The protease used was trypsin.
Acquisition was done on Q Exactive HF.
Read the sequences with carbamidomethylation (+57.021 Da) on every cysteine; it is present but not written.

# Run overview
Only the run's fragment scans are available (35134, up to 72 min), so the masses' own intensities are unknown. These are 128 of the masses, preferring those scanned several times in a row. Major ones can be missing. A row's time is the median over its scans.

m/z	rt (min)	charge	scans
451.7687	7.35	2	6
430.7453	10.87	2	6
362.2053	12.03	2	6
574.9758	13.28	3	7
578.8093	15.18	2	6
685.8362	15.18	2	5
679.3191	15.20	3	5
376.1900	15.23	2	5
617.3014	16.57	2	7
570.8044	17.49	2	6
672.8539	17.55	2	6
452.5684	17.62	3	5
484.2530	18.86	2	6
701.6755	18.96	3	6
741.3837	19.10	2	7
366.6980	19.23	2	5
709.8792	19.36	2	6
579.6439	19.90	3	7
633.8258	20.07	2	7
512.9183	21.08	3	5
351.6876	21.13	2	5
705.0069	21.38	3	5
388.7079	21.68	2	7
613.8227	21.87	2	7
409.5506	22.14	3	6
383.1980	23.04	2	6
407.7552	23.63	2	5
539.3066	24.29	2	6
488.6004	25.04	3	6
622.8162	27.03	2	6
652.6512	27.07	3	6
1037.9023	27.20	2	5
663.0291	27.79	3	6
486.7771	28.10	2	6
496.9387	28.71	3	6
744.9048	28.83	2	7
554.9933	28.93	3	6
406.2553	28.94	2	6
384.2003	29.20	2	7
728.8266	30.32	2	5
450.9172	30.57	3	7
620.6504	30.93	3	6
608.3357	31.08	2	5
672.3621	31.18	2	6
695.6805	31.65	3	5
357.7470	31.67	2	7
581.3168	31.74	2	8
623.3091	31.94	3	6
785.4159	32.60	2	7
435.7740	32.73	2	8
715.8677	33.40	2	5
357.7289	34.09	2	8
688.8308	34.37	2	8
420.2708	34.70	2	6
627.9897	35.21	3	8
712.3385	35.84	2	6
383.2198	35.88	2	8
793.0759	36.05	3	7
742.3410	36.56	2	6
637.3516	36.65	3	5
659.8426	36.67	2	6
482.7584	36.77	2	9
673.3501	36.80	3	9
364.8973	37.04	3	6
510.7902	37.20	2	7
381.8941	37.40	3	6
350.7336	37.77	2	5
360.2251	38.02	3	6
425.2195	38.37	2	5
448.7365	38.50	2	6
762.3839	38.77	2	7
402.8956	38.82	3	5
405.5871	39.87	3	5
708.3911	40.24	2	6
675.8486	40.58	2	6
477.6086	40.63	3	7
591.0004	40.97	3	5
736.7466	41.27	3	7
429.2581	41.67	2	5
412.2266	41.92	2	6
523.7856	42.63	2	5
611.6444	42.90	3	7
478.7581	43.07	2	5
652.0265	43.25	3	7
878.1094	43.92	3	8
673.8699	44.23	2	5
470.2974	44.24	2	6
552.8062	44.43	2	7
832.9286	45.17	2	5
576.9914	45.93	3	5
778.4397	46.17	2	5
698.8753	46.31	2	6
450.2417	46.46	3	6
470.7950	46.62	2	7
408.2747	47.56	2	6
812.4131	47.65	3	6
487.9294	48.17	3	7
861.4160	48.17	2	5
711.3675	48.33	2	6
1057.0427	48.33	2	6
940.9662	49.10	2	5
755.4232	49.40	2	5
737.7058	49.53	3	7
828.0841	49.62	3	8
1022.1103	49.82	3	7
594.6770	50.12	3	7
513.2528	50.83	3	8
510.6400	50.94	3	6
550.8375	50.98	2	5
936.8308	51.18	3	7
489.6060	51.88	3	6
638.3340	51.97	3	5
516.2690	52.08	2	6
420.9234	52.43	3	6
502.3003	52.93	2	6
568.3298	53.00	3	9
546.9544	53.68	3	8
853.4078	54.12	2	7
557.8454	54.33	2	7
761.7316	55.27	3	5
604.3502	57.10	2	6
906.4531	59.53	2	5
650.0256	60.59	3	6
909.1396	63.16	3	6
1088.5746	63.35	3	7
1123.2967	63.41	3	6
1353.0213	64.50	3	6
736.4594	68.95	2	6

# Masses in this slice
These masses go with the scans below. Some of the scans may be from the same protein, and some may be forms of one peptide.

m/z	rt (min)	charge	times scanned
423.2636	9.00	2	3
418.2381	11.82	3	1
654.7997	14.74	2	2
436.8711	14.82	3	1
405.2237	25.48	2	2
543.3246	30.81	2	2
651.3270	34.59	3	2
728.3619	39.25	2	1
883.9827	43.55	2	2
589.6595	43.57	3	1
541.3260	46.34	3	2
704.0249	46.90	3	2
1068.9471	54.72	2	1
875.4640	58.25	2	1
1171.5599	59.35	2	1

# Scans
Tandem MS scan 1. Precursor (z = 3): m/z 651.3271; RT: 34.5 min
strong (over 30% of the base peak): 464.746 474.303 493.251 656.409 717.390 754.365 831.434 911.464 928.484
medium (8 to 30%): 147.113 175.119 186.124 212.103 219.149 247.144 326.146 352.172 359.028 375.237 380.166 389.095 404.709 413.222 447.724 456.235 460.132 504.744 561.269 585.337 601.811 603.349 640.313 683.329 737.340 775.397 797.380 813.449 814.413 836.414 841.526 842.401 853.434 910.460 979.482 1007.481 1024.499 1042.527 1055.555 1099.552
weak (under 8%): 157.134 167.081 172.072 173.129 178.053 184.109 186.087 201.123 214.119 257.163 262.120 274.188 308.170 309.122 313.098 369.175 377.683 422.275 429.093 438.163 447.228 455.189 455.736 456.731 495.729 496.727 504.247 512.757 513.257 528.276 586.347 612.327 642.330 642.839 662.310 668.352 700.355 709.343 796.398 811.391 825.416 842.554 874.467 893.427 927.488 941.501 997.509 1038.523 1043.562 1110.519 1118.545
Sequence: ANGHIFNVGNPNNEVTVR (confidence 99%)
Explained peaks:
175.119	y1
274.188	y2
375.237	y3
474.303	y4
603.349	y5
717.390	y6
831.434	y7
928.484	y8
464.746	y8++
1042.527	y9
1099.552	y10
186.087	b2
380.166	b4
493.251	b5
640.313	b6
754.365	b7
377.683	b7++
853.434	b8
910.460	b9
455.736	b9++
1024.499	b10
512.757	b10++
561.269	b11++
257.163	y2-NH3
585.337	y5-H2O
700.355	y6-NH3
814.413	y7-NH3
911.464	y8-NH3
456.235	y8-NH3++
513.257	y9-NH3++
737.340	b7-NH3
369.175	b7-NH3++
836.414	b8-NH3
893.427	b9-NH3
1007.481	b10-NH3
504.247	b10-NH3++
352.172	a4
612.327	a6
172.072	NG internal
173.129	VT-CO internal
184.109	NP-CO internal
186.124	NV-CO internal
201.123	VT internal
212.103	NP internal
214.119	NV internal
262.120	FN internal
308.170	GHI internal
326.146	NPN internal
455.189	PNNE internal

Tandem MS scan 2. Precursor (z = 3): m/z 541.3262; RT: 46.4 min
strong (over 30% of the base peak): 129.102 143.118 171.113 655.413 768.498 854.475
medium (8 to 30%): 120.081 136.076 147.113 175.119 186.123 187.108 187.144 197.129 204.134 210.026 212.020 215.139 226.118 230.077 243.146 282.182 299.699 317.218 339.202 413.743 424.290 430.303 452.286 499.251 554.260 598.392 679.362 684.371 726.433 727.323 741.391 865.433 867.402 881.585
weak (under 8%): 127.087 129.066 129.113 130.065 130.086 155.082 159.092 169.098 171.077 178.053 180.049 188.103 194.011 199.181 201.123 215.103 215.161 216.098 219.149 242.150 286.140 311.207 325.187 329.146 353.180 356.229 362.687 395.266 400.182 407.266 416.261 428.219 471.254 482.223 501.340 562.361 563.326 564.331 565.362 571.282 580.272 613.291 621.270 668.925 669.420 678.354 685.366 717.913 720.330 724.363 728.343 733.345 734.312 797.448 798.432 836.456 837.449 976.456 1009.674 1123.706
Sequence: AVDNVNKIIGPALIGK (confidence 99%)
Explained peaks:
147.113	y1
204.134	y2
317.218	y3
430.303	y4
501.340	y5
598.392	y6
299.699	y6++
655.413	y7
768.498	y8
881.585	y9
1009.674	y10
562.361	y11++
668.925	y13++
726.433	y14++
171.113	b2
286.140	b3
400.182	b4
499.251	b5
613.291	b6
741.391	b7
854.475	b8
129.102	y1-H2O
130.086	y1-NH3
186.123	y2-H2O
187.108	y2-NH3
717.913	y14-NH3++
482.223	b5-NH3
724.363	b7-NH3
362.687	b7-NH3++
836.456	b8-H2O
837.449	b8-NH3
143.118	a2
471.254	a5
127.087	GP-CO internal
155.082	GP internal
169.098	PA internal
215.103	VD internal
226.118	GPA internal
230.077	DN internal
243.146	NK internal
282.182	PAL internal
329.146	VDN internal
339.202	IGPA internal
356.229	NKI internal
395.266	PALI internal
452.286	PALIG internal

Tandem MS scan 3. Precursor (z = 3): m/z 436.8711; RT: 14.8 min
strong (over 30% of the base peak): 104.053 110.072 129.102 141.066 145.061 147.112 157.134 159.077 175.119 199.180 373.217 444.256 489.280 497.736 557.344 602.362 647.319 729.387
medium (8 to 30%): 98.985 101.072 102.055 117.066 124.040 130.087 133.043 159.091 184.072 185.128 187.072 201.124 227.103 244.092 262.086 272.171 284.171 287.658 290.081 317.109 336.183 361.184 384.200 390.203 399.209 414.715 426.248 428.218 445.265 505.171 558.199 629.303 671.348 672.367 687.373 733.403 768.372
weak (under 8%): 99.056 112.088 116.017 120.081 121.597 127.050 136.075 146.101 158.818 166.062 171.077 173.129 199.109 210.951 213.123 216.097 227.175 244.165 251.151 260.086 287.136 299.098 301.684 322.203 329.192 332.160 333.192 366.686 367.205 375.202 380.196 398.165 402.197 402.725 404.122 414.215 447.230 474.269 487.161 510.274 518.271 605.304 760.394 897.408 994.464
Sequence: CENTAMLGERK (confidence 99%)
Explained peaks:
147.112	y1
489.280	y4
602.362	y5
301.684	y5++
733.403	y6
367.205	y6++
402.725	y7++
510.274	y9++
290.081	b2
404.122	b3
505.171	b4
129.102	y1-H2O
130.087	y1-NH3
487.161	b4-H2O
558.199	b5-H2O
133.043	a1
262.086	a2
287.136	NTA internal
102.055	immonium E
104.053	immonium M
112.088	immonium R-NH3

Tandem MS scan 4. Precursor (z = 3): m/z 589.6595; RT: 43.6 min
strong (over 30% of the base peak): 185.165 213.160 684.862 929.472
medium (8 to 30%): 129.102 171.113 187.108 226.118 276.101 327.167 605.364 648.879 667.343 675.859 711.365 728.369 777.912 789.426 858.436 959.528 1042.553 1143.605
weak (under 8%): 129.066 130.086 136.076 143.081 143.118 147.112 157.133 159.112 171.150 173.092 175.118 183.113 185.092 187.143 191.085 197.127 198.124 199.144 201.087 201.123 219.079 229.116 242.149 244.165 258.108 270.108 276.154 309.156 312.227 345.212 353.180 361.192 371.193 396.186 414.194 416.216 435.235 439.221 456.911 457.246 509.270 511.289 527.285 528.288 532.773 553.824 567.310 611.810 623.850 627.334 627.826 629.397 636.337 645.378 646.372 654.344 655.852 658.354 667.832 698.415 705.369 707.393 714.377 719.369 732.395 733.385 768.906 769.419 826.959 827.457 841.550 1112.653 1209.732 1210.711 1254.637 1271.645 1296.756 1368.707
Sequence: VIVSPQTLAFGSKYEK (confidence 99%)
Explained peaks:
147.112	y1
276.154	y2
439.221	y3
567.310	y4
654.344	y5
711.365	y6
858.436	y7
929.472	y8
1042.553	y9
1143.605	y10
1271.645	y11
636.337	y11++
1368.707	y12
684.862	y12++
728.369	y13++
777.912	y14++
213.160	b2
312.227	b3
129.102	y1-H2O
130.086	y1-NH3
1254.637	y11-NH3
627.334	y11-H2O++
627.826	y11-NH3++
675.859	y12-H2O++
719.369	y13-H2O++
768.906	y14-H2O++
185.165	a2
159.112	VS-CO internal
185.092	SP internal
187.108	VS internal
198.124	PQ-CO internal
226.118	PQ internal
309.156	PQT-H2O internal
327.167	PQT internal
414.194	SPQT internal
511.289	PQTLA internal
658.354	PQTLAF internal
136.076	immonium Y

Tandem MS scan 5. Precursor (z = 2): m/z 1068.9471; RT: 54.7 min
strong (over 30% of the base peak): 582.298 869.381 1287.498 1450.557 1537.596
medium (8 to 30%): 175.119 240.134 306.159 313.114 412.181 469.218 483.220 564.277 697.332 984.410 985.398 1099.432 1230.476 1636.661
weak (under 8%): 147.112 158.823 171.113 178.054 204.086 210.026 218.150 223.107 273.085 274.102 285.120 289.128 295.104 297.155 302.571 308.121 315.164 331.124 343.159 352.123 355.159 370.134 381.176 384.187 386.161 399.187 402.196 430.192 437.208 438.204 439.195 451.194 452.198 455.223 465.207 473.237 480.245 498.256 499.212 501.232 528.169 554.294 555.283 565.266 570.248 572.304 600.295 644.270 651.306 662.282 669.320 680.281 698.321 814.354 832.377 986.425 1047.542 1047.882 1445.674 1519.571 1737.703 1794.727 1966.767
Sequence: GIGDGTVSYGMDDGDDIYMR (confidence 99%)
Explained peaks:
175.119	y1
306.159	y2
469.218	y3
582.298	y4
697.332	y5
869.381	y7
984.410	y8
1099.432	y9
1230.476	y10
1287.498	y11
1450.557	y12
1537.596	y13
1636.661	y14
1737.703	y15
1794.727	y16
1966.767	y18
171.113	b2
343.159	b4
501.232	b6
600.295	b7
289.128	y2-NH3
452.198	y3-NH3
1519.571	y13-H2O
483.220	b6-H2O
669.320	b8-H2O
832.377	b9-H2O
315.164	a4
473.237	a6
572.304	a7
274.102	DGT internal
331.124	GDGT internal

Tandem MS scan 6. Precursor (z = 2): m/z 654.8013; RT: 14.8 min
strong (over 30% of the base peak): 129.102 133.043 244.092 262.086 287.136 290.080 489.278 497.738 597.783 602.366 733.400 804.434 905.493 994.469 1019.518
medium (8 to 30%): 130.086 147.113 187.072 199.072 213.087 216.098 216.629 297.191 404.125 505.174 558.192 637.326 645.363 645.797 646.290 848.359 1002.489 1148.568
The same neutral mass as scan 3, in a different charge state and at about the same time. The peaks in common include scan 3's b2, b3, b4, y1, y4, y5 and y6.
Sequence: CENTAMLGERK (confidence 90%)
Explained peaks:
147.113	y1
489.278	y4
602.366	y5
733.400	y6
804.434	y7
905.493	y8
1019.518	y9
1148.568	y10
290.080	b2
404.125	b3
505.174	b4
129.102	y1-H2O
130.086	y1-NH3
1002.489	y9-NH3
558.192	b5-H2O
133.043	a1
262.086	a2
645.797	parent-H2O++
646.290	parent-NH3++
187.072	GE internal
216.098	NT internal
244.092	EN internal
287.136	NTA internal

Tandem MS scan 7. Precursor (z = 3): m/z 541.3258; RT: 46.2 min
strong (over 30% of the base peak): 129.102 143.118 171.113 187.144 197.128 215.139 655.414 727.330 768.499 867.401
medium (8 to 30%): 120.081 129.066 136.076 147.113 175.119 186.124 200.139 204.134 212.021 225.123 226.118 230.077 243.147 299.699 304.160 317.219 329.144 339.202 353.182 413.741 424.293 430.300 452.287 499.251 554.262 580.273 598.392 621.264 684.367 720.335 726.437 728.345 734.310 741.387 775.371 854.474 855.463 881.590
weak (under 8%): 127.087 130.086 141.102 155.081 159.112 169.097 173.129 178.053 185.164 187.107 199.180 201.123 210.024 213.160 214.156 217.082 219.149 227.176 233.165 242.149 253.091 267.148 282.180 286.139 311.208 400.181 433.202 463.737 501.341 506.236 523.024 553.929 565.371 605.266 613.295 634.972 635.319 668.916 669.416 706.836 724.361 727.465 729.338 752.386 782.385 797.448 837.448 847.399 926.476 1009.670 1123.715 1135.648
Same precursor as scan 2 and at about the same time. Shared peaks include scan 2's y6, y6++, y7, y8, y9, y10, y13++ and y14++.
Sequence: AVDNVNKIIGPALIGK (confidence 99%)
Explained peaks:
147.113	y1
204.134	y2
317.219	y3
159.112	y3++
430.300	y4
501.341	y5
598.392	y6
299.699	y6++
655.414	y7
768.499	y8
881.590	y9
1009.670	y10
1123.715	y11
668.916	y13++
726.437	y14++
171.113	b2
286.139	b3
400.181	b4
499.251	b5
613.295	b6
741.387	b7
854.474	b8
129.102	y1-H2O
130.086	y1-NH3
186.124	y2-H2O
187.107	y2-NH3
724.361	b7-NH3
837.448	b8-NH3
143.118	a2
226.118	GPA internal
282.180	PAL internal
329.144	VDN internal
339.202	IGPA internal
452.287	PALIG internal
669.416	y13++ M+1

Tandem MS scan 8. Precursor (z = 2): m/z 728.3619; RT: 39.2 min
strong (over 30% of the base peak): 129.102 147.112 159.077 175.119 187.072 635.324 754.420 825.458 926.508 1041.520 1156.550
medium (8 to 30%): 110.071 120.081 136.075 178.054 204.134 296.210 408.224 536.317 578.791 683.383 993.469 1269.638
Sequence: GELDDTAAFKNFK (confidence 99%)
Explained peaks:
147.112	y1
408.224	y3
536.317	y4
683.383	y5
754.420	y6
825.458	y7
926.508	y8
1041.520	y9
1156.550	y10
578.791	y10++
1269.638	y11
635.324	y11++
187.072	b2
129.102	y1-H2O
159.077	a2
120.081	immonium F

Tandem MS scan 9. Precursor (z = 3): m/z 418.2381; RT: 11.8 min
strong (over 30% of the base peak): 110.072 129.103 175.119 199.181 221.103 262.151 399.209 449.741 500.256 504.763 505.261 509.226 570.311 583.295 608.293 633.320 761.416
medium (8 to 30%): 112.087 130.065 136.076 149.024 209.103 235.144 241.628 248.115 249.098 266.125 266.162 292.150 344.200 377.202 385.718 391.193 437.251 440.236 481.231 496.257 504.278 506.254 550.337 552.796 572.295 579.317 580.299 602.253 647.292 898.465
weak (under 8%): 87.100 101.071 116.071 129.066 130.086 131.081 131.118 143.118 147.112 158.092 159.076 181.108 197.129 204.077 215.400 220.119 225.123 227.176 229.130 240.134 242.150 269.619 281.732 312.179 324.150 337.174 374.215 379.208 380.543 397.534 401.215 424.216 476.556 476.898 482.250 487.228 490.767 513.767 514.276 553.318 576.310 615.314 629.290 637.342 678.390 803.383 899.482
Sequence: LLQHKELESR (confidence 99%)
Explained peaks:
175.119	y1
262.151	y2
391.193	y3
504.278	y4
633.320	y5
761.416	y6
449.741	y7++
513.767	y8++
570.311	y9++
380.543	y9+++
227.176	b2
158.092	y1-NH3
615.314	y5-H2O
504.763	y8-H2O++
505.261	y8-NH3++
199.181	a2
242.150	LQ internal
266.125	QH internal
266.162	HK internal
379.208	LQH internal
101.071	immonium Q
110.072	immonium H
112.087	immonium R-NH3

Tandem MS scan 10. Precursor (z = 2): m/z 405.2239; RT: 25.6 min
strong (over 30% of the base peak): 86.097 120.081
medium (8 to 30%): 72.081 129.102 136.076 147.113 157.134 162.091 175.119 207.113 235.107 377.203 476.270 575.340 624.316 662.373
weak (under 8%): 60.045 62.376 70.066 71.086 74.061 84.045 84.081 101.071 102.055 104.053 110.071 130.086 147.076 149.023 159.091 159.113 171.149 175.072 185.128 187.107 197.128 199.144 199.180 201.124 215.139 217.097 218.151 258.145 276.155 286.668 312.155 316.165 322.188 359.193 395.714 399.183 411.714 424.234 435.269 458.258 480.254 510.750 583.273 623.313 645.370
Sequence: FSVVTEK (confidence 99%)
Explained peaks:
147.113	y1
276.155	y2
377.203	y3
476.270	y4
575.340	y5
662.373	y6
235.107	b2
129.102	y1-H2O
130.086	y1-NH3
258.145	y2-H2O
359.193	y3-H2O
458.258	y4-H2O
217.097	b2-H2O
316.165	b3-H2O
207.113	a2
159.113	SV-CO internal
171.149	VV-CO internal
187.107	SV internal
199.144	VV internal
201.124	VT internal
60.045	immonium S
72.081	immonium V
74.061	immonium T
84.045	immonium E-H2O
84.081	immonium K-NH3
102.055	immonium E
120.081	immonium F

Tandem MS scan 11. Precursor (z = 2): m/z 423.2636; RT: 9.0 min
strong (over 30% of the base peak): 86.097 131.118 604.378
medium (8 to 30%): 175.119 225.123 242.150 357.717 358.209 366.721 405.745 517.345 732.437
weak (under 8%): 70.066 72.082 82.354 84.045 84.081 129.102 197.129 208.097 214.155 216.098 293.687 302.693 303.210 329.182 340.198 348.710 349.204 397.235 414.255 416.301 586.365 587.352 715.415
Sequence: LQSTLKR (confidence 99%)
Explained peaks:
175.119	y1
303.210	y2
416.301	y3
517.345	y4
604.378	y5
302.693	y5++
732.437	y6
366.721	y6++
242.150	b2
329.182	b3
586.365	y5-H2O
587.352	y5-NH3
293.687	y5-H2O++
715.415	y6-NH3
357.717	y6-H2O++
358.209	y6-NH3++
225.123	b2-NH3
214.155	a2
414.255	parent-H2O++
216.098	QS internal
84.045	immonium Q-NH3
84.081	immonium K-NH3
86.097	immonium L/I

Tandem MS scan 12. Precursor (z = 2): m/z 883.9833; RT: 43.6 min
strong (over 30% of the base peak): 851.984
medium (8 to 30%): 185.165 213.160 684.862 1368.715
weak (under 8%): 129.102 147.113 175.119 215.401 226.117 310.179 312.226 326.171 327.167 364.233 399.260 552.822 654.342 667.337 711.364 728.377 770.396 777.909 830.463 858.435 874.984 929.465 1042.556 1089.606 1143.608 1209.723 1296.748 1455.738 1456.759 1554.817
Same neutral mass as scan 4, at another charge and at about the same time. The peaks in common include that scan's y7, y8, y9, y10, y12, y12++, y13++ and y14++.
Sequence: VIVSPQTLAFGSKYEK (confidence 90%)
Explained peaks:
147.113	y1
654.342	y5
711.364	y6
858.435	y7
929.465	y8
1042.556	y9
1143.608	y10
1368.715	y12
684.862	y12++
1455.738	y13
728.377	y13++
1554.817	y14
777.909	y14++
213.160	b2
312.226	b3
399.260	b4
129.102	y1-H2O
185.165	a2
874.984	parent-H2O++
226.117	PQ internal
327.167	PQT internal

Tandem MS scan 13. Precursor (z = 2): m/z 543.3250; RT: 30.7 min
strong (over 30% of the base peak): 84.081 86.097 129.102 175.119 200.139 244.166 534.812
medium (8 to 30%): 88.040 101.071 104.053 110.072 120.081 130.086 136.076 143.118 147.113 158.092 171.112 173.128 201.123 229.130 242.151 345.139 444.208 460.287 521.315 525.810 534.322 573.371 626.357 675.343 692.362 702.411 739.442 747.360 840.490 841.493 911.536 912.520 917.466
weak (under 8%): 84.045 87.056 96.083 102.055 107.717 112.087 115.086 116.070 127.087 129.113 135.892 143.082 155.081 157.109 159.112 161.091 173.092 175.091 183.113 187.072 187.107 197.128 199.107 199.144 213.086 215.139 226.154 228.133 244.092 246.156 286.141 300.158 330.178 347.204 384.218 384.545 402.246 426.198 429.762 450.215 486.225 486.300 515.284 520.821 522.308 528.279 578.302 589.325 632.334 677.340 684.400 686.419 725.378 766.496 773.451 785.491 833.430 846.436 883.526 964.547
Sequence: EIRNIITAR (confidence 65%)
Explained peaks:
175.119	y1
246.156	y2
347.204	y3
460.287	y4
573.371	y5
626.357	b5
739.442	b6
840.490	b7
911.536	b8
157.109	y1-H2O
158.092	y1-NH3
229.130	y2-NH3
330.178	y3-NH3
102.055	a1
215.139	a2
534.322	parent-H2O++
534.812	parent-NH3++
84.045	immonium E-H2O
86.097	immonium L/I
87.056	immonium N
112.087	immonium R-NH3
129.113	immonium R
Probable co-eluting peptide: GIAVDTEAVGR (2+, m/z 544.29): b2 171.112, b3 242.151, y4 402.246, y6 632.334, y7 747.360, y8 846.436, y9 917.466

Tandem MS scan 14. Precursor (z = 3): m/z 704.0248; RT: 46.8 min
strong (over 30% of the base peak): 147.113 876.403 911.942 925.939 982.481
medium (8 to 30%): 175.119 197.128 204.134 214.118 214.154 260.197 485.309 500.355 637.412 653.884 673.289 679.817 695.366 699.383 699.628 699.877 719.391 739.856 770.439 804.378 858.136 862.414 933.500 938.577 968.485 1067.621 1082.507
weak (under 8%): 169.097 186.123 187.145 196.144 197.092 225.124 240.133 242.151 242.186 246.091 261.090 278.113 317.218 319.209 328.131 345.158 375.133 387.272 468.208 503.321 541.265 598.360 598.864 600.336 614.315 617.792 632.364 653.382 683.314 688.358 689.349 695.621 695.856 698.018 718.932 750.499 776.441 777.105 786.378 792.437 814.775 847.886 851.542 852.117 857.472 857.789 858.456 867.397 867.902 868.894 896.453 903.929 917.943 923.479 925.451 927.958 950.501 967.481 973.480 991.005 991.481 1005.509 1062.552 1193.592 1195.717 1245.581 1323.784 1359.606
Sequence: TREGNDLYREMIESGVIK (confidence 99%)
Explained peaks:
147.113	y1
260.197	y2
503.321	y5
632.364	y6
719.391	y12++
673.289	b6
786.378	b7
617.792	b10++
683.314	b11++
739.856	b12++
804.378	b13++
847.886	b14++
876.403	b15++
925.939	b16++
982.481	b17++
242.186	y2-H2O
485.309	y5-H2O
867.397	b15-H2O++
973.480	b17-H2O++
698.018	parent-H2O+++
261.090	EM internal
867.902	b15-H2O++ M+1

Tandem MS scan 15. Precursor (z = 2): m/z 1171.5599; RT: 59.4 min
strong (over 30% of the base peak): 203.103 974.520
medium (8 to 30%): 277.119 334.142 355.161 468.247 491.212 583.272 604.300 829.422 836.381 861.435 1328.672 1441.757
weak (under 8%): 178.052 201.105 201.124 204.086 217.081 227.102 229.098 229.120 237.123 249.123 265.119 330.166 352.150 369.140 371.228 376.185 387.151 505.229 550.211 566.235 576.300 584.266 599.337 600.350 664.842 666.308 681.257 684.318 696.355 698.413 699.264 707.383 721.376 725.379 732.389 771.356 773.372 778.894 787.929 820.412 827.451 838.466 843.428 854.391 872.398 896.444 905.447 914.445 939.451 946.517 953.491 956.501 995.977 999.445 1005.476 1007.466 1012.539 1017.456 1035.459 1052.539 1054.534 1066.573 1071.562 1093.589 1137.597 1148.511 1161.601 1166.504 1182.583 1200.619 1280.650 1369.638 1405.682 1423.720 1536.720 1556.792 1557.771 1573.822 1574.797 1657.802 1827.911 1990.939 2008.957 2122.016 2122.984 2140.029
Sequence: FEVDIKELPEQIDTSTYMPS (confidence 99%)
Explained peaks:
203.103	y2
334.142	y3
277.119	b2
376.185	b3
491.212	b4
604.300	b5
732.389	b6
861.435	b7
974.520	b8
1071.562	b9
1200.619	b10
1328.672	b11
664.842	b11++
1441.757	b12
721.376	b12++
1556.792	b13
778.894	b13++
1657.802	b14
829.422	b14++
2008.957	b17
2140.029	b18
843.428	b7-H2O
956.501	b8-H2O
1054.534	b9-NH3
1182.583	b10-H2O
1423.720	b12-H2O
820.412	b14-H2O++
1827.911	b16-H2O
914.445	b16-H2O++
1990.939	b17-H2O
995.977	b17-H2O++
2122.016	b18-H2O
2122.984	b18-NH3
249.123	a2
576.300	a5
946.517	a8
201.105	MP-CO internal
201.124	EV-CO internal
217.081	DT internal
227.102	PE internal
229.098	MP internal
229.120	EV internal
237.123	TY-CO internal
265.119	TY internal
330.166	IDT internal
352.150	STY internal
355.161	PEQ internal
371.228	IKE internal
468.247	LPEQ internal
583.272	PEQID internal
684.318	PEQIDT internal

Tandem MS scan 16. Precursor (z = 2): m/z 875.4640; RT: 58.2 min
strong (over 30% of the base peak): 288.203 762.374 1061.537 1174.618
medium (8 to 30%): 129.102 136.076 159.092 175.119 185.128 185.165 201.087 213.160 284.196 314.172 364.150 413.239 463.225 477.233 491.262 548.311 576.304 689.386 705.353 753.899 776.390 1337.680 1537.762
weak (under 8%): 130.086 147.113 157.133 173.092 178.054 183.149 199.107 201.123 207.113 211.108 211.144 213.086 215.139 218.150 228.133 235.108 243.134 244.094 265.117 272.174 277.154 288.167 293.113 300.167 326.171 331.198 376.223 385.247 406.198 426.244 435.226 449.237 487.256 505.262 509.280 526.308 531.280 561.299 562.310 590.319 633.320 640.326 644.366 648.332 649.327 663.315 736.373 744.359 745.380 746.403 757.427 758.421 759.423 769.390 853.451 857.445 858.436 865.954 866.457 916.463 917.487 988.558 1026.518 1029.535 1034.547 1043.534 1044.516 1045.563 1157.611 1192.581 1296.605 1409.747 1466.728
Sequence: VIAEYIWIGGSGTDLR (confidence 99%)
Explained peaks:
175.119	y1
288.203	y2
561.299	y5
648.332	y6
705.353	y7
762.374	y8
1061.537	y10
1174.618	y11
1337.680	y12
1466.728	y13
1537.762	y14
769.390	y14++
213.160	b2
284.196	b3
413.239	b4
576.304	b5
689.386	b6
988.558	b8
1045.563	b9
487.256	y4-NH3
744.359	y8-H2O
858.436	y9-NH3
1043.534	y10-H2O
1044.516	y10-NH3
185.165	a2
385.247	a4
548.311	a5
866.457	parent-H2O++
157.133	IA-CO internal
173.092	AE-CO internal
185.128	IA internal
201.087	AE internal
228.133	IGG internal
265.117	EY-CO internal
277.154	YI internal
293.113	EY internal
314.172	IAE internal
364.150	AEY internal
406.198	EYI internal
477.233	IAEY internal
136.076	immonium Y
159.092	immonium W

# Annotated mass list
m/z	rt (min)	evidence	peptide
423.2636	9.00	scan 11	LQSTLKR
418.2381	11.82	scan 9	LLQHKELESR
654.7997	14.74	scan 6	CENTAMLGERK
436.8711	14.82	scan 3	CENTAMLGERK
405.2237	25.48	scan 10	FSVVTEK
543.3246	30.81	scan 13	EIRNIITAR (uncertain)
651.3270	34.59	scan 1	ANGHIFNVGNPNNEVTVR
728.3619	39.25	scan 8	GELDDTAAFKNFK
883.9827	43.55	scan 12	VIVSPQTLAFGSKYEK
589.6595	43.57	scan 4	VIVSPQTLAFGSKYEK
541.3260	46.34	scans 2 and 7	AVDNVNKIIGPALIGK
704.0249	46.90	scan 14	TREGNDLYREMIESGVIK
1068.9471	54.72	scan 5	GIGDGTVSYGMDDGDDIYMR
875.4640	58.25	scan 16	VIAEYIWIGGSGTDLR
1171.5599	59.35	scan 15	FEVDIKELPEQIDTSTYMPS